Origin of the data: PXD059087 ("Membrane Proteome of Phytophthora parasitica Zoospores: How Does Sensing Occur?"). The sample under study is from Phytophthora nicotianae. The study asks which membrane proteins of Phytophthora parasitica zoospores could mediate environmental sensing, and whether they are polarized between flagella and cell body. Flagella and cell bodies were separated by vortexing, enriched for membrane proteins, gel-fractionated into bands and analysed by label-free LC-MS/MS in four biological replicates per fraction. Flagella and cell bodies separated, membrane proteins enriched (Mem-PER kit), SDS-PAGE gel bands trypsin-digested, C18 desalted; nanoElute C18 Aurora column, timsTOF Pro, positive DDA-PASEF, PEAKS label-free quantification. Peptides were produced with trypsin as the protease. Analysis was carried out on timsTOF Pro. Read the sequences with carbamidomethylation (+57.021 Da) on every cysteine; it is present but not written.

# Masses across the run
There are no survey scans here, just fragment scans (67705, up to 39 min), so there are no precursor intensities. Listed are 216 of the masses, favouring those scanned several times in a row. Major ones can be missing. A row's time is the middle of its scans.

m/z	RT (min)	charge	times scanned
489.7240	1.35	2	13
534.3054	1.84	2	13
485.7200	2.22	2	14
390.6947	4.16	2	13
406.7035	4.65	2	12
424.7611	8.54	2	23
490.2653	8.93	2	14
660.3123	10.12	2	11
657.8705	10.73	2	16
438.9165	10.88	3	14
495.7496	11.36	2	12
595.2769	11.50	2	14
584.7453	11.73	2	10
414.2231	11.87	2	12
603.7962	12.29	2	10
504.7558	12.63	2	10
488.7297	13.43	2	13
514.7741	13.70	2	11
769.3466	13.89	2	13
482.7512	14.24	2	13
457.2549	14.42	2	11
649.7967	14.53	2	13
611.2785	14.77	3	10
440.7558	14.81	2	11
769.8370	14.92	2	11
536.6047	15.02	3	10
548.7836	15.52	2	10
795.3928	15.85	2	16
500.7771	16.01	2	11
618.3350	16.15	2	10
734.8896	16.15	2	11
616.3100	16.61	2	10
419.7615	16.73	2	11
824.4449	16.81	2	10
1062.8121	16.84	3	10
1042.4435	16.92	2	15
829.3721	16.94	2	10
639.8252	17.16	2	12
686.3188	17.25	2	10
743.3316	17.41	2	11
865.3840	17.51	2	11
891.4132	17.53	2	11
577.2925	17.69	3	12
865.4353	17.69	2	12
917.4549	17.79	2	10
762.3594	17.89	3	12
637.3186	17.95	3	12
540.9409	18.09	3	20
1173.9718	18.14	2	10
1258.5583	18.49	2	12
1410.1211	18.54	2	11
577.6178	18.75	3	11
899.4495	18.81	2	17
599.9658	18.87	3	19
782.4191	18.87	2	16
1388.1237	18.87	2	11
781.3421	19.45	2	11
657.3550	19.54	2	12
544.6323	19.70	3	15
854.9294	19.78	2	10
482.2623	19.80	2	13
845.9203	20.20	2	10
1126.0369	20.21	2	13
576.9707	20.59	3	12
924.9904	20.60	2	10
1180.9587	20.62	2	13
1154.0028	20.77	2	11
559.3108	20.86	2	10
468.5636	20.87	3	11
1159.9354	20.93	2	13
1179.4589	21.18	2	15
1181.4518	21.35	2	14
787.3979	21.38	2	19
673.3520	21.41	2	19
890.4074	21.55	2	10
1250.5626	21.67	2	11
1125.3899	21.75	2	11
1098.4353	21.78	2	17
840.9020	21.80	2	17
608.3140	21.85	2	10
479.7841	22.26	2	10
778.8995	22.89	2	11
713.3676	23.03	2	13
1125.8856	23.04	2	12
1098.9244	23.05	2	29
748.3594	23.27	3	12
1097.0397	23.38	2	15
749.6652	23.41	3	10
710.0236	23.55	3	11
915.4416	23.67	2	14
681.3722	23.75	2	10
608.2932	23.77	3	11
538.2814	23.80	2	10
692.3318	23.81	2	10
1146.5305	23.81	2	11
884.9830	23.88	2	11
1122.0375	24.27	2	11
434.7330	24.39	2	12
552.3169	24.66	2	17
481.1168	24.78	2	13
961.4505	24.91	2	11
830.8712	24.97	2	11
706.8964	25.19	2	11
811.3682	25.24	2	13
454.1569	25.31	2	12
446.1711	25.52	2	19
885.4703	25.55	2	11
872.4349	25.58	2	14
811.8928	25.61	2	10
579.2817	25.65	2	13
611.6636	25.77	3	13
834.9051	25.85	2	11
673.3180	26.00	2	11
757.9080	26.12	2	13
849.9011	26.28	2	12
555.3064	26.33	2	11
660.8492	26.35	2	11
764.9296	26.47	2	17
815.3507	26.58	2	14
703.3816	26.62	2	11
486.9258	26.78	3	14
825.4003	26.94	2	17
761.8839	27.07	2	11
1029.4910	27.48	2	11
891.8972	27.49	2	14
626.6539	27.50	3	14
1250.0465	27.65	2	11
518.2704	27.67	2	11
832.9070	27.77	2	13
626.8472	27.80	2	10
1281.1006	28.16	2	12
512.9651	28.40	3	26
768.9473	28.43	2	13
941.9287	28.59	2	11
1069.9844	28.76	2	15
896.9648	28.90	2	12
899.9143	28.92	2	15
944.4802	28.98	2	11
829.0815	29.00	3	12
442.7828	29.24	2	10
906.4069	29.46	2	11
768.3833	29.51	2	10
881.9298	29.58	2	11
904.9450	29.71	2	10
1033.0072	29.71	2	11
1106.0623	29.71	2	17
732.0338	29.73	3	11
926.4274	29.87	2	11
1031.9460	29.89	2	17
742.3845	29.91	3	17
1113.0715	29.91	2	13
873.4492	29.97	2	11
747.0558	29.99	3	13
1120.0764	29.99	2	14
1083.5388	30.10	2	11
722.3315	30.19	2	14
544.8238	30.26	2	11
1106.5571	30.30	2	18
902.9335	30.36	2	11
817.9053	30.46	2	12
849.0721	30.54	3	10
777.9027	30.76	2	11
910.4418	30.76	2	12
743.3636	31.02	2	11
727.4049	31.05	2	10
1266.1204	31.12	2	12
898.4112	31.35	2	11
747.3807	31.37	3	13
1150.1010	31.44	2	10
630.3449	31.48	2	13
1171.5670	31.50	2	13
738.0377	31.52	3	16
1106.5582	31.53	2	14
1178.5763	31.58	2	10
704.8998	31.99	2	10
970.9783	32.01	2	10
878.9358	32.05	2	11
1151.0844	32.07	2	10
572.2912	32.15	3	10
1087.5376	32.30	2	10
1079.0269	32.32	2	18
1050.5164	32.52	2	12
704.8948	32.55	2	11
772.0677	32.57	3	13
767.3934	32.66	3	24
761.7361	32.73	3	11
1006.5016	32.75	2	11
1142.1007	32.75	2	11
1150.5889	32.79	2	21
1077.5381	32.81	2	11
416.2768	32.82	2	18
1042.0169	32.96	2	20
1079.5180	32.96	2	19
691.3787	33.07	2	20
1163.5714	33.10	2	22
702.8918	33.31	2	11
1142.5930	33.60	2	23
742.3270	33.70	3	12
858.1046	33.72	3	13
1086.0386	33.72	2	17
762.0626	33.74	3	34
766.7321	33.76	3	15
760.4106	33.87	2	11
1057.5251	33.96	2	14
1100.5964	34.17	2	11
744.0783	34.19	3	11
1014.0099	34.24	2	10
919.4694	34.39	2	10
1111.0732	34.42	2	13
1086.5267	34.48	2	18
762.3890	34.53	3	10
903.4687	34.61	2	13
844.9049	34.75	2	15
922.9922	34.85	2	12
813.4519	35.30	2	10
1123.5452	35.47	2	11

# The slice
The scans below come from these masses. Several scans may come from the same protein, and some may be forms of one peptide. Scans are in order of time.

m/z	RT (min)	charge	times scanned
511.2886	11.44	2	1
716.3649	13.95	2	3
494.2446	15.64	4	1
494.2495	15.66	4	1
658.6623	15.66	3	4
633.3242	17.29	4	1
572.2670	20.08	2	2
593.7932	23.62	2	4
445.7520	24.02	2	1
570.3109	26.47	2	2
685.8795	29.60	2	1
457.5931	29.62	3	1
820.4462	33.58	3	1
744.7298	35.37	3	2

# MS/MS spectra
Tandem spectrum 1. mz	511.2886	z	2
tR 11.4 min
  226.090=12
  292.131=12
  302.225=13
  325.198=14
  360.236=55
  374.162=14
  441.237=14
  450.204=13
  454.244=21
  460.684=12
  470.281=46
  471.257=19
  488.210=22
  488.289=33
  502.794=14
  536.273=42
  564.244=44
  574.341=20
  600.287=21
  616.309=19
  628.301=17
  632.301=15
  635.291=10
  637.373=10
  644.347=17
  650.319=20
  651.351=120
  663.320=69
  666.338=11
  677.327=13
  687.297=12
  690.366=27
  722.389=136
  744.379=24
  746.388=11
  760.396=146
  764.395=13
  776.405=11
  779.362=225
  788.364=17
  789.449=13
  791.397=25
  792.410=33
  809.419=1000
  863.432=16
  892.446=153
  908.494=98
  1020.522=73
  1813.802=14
Fragment assignments:
m/z 292.131: YQ internal
m/z 450.204: SAYQ internal
m/z 471.257: y4-NH3
m/z 488.289: y4
m/z 644.347: b6-H2O
m/z 651.351: y5
m/z 722.389: y6
m/z 776.405: b7
m/z 792.410: y7-NH3
m/z 809.419: y7
m/z 908.494: y8
Top hit: LVSAYQNVK
Conf.: 99%

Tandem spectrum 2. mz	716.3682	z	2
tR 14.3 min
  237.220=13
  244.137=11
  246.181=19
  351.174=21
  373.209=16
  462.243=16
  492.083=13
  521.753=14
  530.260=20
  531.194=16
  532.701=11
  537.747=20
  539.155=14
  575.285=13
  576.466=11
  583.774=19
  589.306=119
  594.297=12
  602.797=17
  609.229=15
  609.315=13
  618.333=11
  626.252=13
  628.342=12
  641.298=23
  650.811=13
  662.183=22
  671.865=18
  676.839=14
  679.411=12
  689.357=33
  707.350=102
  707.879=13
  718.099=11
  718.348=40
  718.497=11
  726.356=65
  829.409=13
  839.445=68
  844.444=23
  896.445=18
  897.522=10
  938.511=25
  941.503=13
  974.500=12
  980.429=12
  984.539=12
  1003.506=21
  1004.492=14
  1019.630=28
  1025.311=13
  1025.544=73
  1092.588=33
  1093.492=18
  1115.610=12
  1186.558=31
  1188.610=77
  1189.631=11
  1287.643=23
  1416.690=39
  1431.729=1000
Fragment assignments:
m/z 246.181: y2
m/z 575.285: b6-H2O
m/z 726.356: y6
m/z 839.445: y7
m/z 938.511: y8
m/z 1025.544: y9
m/z 1186.558: b11
m/z 1188.610: y10
m/z 1431.729: p
Top hit: GSVYSVIHNNDVK
Conf.: 99%

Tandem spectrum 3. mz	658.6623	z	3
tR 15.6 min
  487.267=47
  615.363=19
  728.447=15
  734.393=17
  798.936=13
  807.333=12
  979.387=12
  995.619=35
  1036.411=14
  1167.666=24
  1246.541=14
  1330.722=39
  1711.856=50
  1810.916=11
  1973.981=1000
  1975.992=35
Fragment assignments:
m/z 487.267: y5
m/z 615.363: y6
m/z 728.447: y7
m/z 734.393: y14++
m/z 807.333: b6
m/z 979.387: b8
m/z 995.619: y10
m/z 1036.411: b9
m/z 1167.666: y12
m/z 1246.541: b11
m/z 1330.722: y13
m/z 1711.856: y16
m/z 1810.916: y17
m/z 1973.981: p
Top hit: YVDEHYGDGPILKPASGR
Conf.: 99%

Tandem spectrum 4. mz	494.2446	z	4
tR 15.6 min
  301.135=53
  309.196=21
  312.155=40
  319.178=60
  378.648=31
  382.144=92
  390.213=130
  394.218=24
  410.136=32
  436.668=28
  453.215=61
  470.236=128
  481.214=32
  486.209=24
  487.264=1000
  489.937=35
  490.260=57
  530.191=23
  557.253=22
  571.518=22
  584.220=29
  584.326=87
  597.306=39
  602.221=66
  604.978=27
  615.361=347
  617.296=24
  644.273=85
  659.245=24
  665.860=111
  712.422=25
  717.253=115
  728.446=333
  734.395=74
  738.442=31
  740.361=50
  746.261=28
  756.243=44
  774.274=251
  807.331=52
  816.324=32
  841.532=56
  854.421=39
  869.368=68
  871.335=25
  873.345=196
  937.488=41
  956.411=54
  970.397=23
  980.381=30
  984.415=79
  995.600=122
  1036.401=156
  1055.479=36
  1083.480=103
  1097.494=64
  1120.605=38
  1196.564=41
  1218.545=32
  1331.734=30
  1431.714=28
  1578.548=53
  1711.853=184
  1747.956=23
Same neutral mass as scan 3, at another charge and at about the same time. The peaks in common include scan 3's b6, b9, y5, y6, y7, y10, y14++ and y16.
Fragment assignments:
m/z 319.178: y3
m/z 390.213: y4
m/z 470.236: y5-NH3
m/z 487.264: y5
m/z 489.937: y14+++
m/z 584.326: y12++
m/z 615.361: y6
m/z 644.273: b5
m/z 665.860: y13++
m/z 728.446: y7
m/z 734.395: y14++
m/z 807.331: b6
m/z 841.532: y8
m/z 995.600: y10
m/z 1036.401: b9
m/z 1711.853: y16
Top hit: YVDEHYGDGPILKPASGR
Conf.: 90%

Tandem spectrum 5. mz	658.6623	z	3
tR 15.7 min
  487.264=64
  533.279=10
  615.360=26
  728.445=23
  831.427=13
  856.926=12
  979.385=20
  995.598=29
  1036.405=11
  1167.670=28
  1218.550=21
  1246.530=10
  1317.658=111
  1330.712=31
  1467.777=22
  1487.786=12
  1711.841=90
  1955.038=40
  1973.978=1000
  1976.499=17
The same precursor as scan 3 and at about the same time. The peaks in common include that scan's b9, b11, y5, y6, y7, y10, y13 and y16.
Fragment assignments:
m/z 487.264: y5
m/z 615.360: y6
m/z 728.445: y7
m/z 979.385: b8
m/z 995.598: y10
m/z 1036.405: b9
m/z 1218.550: a11
m/z 1246.530: b11
m/z 1330.712: y13
m/z 1467.777: y14
m/z 1711.841: y16
m/z 1973.978: p
Top hit: YVDEHYGDGPILKPASGR
Conf.: 99%

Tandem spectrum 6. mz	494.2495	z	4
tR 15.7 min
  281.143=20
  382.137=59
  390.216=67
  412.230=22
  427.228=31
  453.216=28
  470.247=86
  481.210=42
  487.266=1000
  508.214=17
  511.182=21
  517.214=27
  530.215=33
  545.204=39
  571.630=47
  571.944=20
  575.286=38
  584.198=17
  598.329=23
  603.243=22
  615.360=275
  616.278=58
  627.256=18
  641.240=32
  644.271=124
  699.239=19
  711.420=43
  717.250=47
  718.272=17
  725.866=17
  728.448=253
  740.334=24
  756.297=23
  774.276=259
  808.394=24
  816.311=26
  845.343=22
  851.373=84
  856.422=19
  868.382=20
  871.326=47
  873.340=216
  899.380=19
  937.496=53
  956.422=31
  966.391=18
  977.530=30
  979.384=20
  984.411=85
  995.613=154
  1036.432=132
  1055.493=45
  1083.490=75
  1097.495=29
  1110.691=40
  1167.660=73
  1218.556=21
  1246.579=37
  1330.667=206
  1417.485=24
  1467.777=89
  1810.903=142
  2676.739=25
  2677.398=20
Same neutral mass as scan 3, at another charge and at about the same time. Shared peaks include that scan's b8, y5, y6, y7, y10, y12 and y17.
Fragment assignments:
m/z 382.137: DEH internal
m/z 390.216: y4
m/z 470.247: y5-NH3
m/z 481.210: VDEH internal
m/z 487.266: y5
m/z 545.204: DEHY internal
m/z 598.329: y6-NH3
m/z 615.360: y6
m/z 616.278: a5
m/z 644.271: b5
m/z 711.420: y7-NH3
m/z 725.866: y14-NH3++
m/z 728.448: y7
m/z 856.422: y16++
m/z 979.384: b8
m/z 995.613: y10
m/z 1167.660: y12
m/z 1467.777: y14
m/z 1810.903: y17
Top hit: YVDEHYGDGPILKPASGR
Conf.: 99%

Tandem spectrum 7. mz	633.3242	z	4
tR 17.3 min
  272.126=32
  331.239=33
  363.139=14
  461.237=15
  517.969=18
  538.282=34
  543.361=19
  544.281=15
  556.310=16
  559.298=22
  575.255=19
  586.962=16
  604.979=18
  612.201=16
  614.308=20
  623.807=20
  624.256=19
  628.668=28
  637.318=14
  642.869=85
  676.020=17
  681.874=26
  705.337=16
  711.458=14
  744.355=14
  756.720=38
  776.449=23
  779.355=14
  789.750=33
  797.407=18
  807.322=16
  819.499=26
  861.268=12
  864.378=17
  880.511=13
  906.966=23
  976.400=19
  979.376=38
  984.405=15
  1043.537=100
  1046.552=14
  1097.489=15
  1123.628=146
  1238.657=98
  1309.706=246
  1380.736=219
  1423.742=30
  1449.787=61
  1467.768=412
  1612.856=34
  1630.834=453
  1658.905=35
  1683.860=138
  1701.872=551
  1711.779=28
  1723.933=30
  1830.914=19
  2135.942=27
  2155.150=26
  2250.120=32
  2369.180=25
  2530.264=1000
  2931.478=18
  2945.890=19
Against scan 3, the neutral mass is about 556.30 Da heavier. Recurring here: that scan's b6 and b8. Moved by the same mass: that scan's y12 to 1723.933 (y17 here).
Fragment assignments:
m/z 331.239: y3
m/z 517.969: y15+++
m/z 556.310: y16+++
m/z 642.869: y12++
m/z 744.355: b13++
m/z 756.720: y21+++
m/z 776.449: y15++
m/z 789.750: y22+++
m/z 807.322: b6
m/z 979.376: b8
m/z 1043.537: y10
m/z 1723.933: y17
m/z 2250.120: y21-H2O
m/z 2530.264: p
Top hit: YVDEHYGDGPILKPASGREDLAK
Conf.: 90%

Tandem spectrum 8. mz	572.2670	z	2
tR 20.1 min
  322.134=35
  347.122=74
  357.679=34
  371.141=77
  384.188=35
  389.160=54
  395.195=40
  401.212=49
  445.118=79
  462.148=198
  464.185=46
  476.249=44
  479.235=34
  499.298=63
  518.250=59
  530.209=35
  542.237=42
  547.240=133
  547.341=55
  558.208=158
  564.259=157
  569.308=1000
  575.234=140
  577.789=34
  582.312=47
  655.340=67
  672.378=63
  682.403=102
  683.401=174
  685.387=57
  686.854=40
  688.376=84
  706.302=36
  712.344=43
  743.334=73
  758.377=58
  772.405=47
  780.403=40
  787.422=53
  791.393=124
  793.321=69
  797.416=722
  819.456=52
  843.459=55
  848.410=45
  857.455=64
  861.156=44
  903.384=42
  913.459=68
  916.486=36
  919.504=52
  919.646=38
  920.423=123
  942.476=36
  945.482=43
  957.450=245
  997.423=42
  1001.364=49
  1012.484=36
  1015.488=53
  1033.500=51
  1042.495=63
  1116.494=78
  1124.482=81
Fragment assignments:
m/z 347.122: b2
m/z 384.188: y3-NH3
m/z 395.195: PAPE internal
m/z 401.212: y3
m/z 462.148: b3
m/z 479.235: y8++
m/z 547.240: a4
m/z 569.308: y5
m/z 575.234: b4
m/z 682.403: y6
m/z 743.334: b6
m/z 780.403: y7-NH3
m/z 797.416: y7
m/z 957.450: y8
Top hit: WCDLPAPER
Conf.: 99%

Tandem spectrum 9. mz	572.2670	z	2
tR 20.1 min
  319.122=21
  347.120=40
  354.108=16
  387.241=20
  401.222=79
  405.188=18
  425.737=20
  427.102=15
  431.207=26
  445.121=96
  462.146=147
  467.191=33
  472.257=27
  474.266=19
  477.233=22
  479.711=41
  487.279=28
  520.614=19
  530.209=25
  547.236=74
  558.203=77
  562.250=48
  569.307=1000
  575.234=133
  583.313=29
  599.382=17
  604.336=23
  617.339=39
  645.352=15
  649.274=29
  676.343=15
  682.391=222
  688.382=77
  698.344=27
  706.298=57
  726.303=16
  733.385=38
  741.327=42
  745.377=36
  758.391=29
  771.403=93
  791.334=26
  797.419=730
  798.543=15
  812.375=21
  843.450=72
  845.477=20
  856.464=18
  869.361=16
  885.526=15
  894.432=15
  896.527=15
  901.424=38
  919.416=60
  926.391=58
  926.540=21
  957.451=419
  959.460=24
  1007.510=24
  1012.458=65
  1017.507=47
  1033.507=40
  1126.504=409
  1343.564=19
Same precursor as scan 8 and at about the same time. The peaks in common include scan 8's b2, b3, b4, y5, y6, y7 and y8.
Fragment assignments:
m/z 319.122: a2
m/z 347.120: b2
m/z 462.146: b3
m/z 472.257: y4
m/z 547.236: a4
m/z 569.307: y5
m/z 575.234: b4
m/z 682.391: y6
m/z 797.419: y7
m/z 957.451: y8
Top hit: WCDLPAPER
Conf.: 99%

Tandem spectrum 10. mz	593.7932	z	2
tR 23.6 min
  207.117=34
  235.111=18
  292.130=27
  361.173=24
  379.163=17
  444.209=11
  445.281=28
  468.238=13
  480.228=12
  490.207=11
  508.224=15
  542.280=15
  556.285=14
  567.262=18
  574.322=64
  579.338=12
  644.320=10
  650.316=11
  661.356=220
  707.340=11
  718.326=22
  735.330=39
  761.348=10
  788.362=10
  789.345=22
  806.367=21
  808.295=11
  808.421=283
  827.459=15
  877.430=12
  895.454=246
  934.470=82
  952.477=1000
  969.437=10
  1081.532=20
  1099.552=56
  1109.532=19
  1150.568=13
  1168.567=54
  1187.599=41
Fragment assignments:
m/z 235.111: b2
m/z 292.130: b3
m/z 379.163: b4
m/z 444.209: SENL internal
m/z 445.281: y4
m/z 508.224: b5-H2O
m/z 574.322: y5
m/z 644.320: y6-NH3
m/z 661.356: y6
m/z 808.421: y7
m/z 895.454: y8
m/z 934.470: y9-H2O
m/z 952.477: y9
m/z 969.437: b9
m/z 1081.532: y10-H2O
m/z 1099.552: y10
Top hit: SFGSFSENLAK
Conf.: 99%

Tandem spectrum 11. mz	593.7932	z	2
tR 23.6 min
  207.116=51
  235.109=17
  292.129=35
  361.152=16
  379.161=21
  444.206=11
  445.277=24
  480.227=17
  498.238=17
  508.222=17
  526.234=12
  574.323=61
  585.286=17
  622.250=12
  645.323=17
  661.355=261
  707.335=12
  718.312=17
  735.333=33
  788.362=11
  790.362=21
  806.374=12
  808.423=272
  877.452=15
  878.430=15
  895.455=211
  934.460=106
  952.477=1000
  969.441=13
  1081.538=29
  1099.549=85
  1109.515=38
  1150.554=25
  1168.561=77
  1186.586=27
Same precursor as scan 10 and at about the same time. Recurring here: that scan's b9, y4, y5, y6, y7, y8, y9 and y10.
Fragment assignments:
m/z 207.116: a2
m/z 235.109: b2
m/z 292.129: b3
m/z 361.152: b4-H2O
m/z 379.161: b4
m/z 445.277: y4
m/z 498.238: a5
m/z 508.222: b5-H2O
m/z 526.234: b5
m/z 574.323: y5
m/z 585.286: p-NH3++
m/z 661.355: y6
m/z 808.423: y7
m/z 877.452: y8-H2O
m/z 878.430: y8-NH3
m/z 895.455: y8
m/z 934.460: y9-H2O
m/z 952.477: y9
m/z 969.441: b9
m/z 1081.538: y10-H2O
m/z 1099.549: y10
m/z 1186.586: p
Top hit: SFGSFSENLAK
Conf.: 99%

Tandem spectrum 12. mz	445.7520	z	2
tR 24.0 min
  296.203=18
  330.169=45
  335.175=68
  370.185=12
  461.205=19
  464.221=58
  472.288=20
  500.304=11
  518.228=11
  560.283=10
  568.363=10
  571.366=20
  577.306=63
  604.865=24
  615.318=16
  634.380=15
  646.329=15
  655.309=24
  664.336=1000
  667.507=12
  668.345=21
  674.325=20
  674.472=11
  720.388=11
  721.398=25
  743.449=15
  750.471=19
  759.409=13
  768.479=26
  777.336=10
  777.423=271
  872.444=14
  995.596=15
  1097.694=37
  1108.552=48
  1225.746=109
Fragment assignments:
m/z 330.169: SLE internal
m/z 335.175: y3
m/z 464.221: y4
m/z 560.283: y5-NH3
m/z 577.306: y5
m/z 646.329: y6-H2O
m/z 664.336: y6
m/z 759.409: y7-H2O
m/z 777.423: y7
Top hit: LISLEMGK
Conf.: 90%

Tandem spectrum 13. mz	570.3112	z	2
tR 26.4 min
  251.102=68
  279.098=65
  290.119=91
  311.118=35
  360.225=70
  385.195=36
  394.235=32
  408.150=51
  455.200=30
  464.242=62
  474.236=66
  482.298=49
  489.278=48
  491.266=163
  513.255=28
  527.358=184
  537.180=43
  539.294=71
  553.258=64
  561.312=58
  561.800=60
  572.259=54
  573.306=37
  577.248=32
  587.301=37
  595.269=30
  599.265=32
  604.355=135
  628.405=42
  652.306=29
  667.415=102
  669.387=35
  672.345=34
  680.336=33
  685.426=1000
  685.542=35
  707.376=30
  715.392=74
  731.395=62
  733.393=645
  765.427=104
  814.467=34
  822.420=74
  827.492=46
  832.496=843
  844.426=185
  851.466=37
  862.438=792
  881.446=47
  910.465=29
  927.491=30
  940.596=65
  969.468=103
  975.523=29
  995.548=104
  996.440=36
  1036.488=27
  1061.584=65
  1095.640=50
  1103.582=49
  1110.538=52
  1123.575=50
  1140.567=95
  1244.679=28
Fragment assignments:
m/z 489.278: y9-H2O++
m/z 527.358: y5
m/z 561.800: p-NH3++
m/z 628.405: y6
m/z 667.415: y7-H2O
m/z 685.426: y7
m/z 832.496: y8
Top hit: GSYFGTPVAIK
Conf.: 99%

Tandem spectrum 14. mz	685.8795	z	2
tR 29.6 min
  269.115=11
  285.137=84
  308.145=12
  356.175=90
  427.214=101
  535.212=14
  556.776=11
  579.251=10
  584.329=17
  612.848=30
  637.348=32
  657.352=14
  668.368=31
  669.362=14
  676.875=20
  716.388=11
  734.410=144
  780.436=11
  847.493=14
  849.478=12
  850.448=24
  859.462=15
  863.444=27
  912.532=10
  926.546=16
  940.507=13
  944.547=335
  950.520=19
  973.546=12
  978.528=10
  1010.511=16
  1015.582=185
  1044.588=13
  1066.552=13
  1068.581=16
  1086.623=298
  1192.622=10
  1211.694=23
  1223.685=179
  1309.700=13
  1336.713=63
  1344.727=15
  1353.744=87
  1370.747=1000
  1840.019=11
Fragment assignments:
m/z 285.137: b2
m/z 356.175: b3
m/z 427.214: b4
m/z 637.348: b6
m/z 676.875: p-H2O++
m/z 716.388: b7-H2O
m/z 734.410: b7
m/z 847.493: y7
m/z 863.444: b8
m/z 926.546: y8-H2O
m/z 944.547: y8
m/z 1010.511: b9
m/z 1015.582: y9
m/z 1086.623: y10
m/z 1223.685: y11
m/z 1370.747: p
Top hit: FHAAPLPEFTLK
Conf.: 99%

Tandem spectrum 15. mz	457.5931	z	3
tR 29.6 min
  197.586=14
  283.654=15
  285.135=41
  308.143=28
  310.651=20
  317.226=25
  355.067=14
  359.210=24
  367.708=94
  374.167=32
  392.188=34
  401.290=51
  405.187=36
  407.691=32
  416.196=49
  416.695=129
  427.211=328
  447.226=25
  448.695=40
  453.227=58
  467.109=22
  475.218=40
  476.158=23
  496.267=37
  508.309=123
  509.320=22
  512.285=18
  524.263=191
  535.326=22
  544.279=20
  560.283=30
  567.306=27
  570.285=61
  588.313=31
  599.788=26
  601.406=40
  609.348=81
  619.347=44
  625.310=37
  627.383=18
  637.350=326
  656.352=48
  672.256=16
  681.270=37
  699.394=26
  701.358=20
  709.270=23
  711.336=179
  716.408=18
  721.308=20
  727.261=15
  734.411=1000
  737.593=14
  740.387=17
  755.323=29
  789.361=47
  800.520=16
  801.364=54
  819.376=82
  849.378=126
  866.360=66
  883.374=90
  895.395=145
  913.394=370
The same neutral mass as scan 14, in a different charge state and at about the same time. Recurring here: scan 14's b2, b4, b6 and b7.
Fragment assignments:
m/z 285.135: b2
m/z 367.708: b7++
m/z 427.211: b4
m/z 475.218: PEFT internal
m/z 496.267: a5
m/z 508.309: y4
m/z 524.263: b5
m/z 619.347: b6-H2O
m/z 637.350: b6
m/z 716.408: y6-H2O
m/z 734.411: b7
Top hit: FHAAPLPEFTLK
Conf.: 90%

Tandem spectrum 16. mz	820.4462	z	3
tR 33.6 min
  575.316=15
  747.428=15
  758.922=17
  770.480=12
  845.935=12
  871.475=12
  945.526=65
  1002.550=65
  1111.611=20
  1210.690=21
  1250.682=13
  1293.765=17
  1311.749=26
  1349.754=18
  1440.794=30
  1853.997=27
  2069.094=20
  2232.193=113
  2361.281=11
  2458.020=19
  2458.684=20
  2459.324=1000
Fragment assignments:
m/z 770.480: y8
m/z 871.475: y17++
m/z 2069.094: y20
m/z 2232.193: y21
m/z 2459.324: p
Top hit: VKYDVLFLASHDEATPIGLVGSK
Conf.: 60%

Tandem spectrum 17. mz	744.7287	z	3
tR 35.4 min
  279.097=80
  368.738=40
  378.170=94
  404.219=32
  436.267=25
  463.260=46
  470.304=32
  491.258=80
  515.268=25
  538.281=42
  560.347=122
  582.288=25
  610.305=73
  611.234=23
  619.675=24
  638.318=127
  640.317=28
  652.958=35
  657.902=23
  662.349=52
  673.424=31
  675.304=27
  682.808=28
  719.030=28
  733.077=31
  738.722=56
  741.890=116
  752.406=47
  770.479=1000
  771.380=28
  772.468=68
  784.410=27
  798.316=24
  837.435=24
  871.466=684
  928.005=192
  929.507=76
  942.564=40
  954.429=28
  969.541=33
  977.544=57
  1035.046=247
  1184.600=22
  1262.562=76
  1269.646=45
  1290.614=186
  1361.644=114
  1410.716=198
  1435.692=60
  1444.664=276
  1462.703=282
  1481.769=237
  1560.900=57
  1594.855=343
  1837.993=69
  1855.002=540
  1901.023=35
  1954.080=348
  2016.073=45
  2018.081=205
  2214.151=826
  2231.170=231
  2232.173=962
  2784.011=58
Fragment assignments:
m/z 279.097: b2
m/z 378.170: b3
m/z 436.267: y9++
m/z 463.260: a4
m/z 491.258: b4
m/z 560.347: y6
m/z 638.318: b5
m/z 662.349: y13++
m/z 673.424: y7
m/z 738.722: p-H2O+++
m/z 770.479: y8
m/z 771.380: b14-H2O++
m/z 871.466: y17++
m/z 928.005: y18++
m/z 942.564: y10
m/z 977.544: y19++
m/z 1035.046: y20++
m/z 1290.614: b11
m/z 1361.644: b12
m/z 1410.716: y14
m/z 1444.664: b13-H2O
m/z 1462.703: b13
m/z 1481.769: y15
m/z 1594.855: y16
m/z 1837.993: y18-NH3
m/z 1855.002: y18
m/z 1954.080: y19
m/z 2232.173: p
Top hit: YDVLFLASHDEATPIGLVGSK
Conf.: 99%

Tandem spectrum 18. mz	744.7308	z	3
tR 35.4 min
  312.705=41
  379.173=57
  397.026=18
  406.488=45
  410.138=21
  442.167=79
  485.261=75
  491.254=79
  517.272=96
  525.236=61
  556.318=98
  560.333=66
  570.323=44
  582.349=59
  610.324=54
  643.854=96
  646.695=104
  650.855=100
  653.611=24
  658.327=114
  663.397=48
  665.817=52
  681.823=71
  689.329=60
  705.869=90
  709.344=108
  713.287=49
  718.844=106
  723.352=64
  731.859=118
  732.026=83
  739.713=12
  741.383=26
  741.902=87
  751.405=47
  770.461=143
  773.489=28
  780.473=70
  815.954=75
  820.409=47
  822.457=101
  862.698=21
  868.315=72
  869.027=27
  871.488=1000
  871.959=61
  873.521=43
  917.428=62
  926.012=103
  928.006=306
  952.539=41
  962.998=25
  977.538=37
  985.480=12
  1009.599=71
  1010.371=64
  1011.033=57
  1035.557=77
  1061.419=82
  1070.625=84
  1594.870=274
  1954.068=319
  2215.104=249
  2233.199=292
The same precursor as scan 17 and at about the same time. The peaks in common include that scan's b4, y6, y16, y18++, y19 and y19++.
Fragment assignments:
m/z 491.254: b4
m/z 560.333: y6
m/z 705.869: y14++
m/z 731.859: b13++
m/z 741.383: y15++
m/z 751.405: b6
m/z 928.006: y18++
m/z 977.538: y19++
m/z 1594.870: y16
m/z 1954.068: y19
Top hit: YDVLFLASHDEATPIGLVGSK
Conf.: 90%

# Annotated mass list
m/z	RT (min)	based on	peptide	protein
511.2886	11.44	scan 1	LVSAYQNVK	aldehyde dehydrogenase (NAD(+)) (W2LFJ9)
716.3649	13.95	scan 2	GSVYSVIHNNDVK	TKL/DRK protein kinase (W2KCZ5)
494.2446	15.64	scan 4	YVDEHYGDGPILKPASGR	GrxB family glutaredoxin (W2N0G5)
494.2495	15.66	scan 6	YVDEHYGDGPILKPASGR	GrxB family glutaredoxin (W2N0G5)
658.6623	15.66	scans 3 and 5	YVDEHYGDGPILKPASGR	GrxB family glutaredoxin (W2N0G5)
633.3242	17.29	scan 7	YVDEHYGDGPILKPASGREDLAK	GrxB family glutaredoxin (W2N0G5)
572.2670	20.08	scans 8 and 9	WCDLPAPER	aldehyde dehydrogenase (NAD(+)) (W2LFJ9)
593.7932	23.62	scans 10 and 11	SFGSFSENLAK	GrxB family glutaredoxin (W2N0G5)
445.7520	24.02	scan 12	LISLEMGK	aldehyde dehydrogenase (NAD(+)) (W2LFJ9)
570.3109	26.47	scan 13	GSYFGTPVAIK	TKL/DRK protein kinase (W2KCZ5)
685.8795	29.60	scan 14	FHAAPLPEFTLK	GrxB family glutaredoxin (W2N0G5)
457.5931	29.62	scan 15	FHAAPLPEFTLK	GrxB family glutaredoxin (W2N0G5)
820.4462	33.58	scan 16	VKYDVLFLASHDEATPIGLVGSK (uncertain)	GrxB family glutaredoxin (W2N0G5), if the peptide is right
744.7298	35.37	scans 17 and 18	YDVLFLASHDEATPIGLVGSK	GrxB family glutaredoxin (W2N0G5)

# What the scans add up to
- Scans 1, 8, 9 and 12: 3 peptides of aldehyde dehydrogenase (NAD(+)) (L917_06200, W2LFJ9). These scans cover residues 97-105, 126-133 and 347-355 of its 535 residues.
- Scans 2 and 13: 2 peptides of TKL/DRK protein kinase (L914_17044, W2KCZ5). These scans cover residues 451-463 and 707-717 of its 952 residues.
- Scans 3, 4, 5, 6, 7, 10, 11, 14, 15, 17 and 18: 5 peptides of GrxB family glutaredoxin (L914_13031, W2N0G5). These scans cover residues 46-66, 88-110, 127-138 and 151-161 of its 238 residues. Scan 16 may belong here too.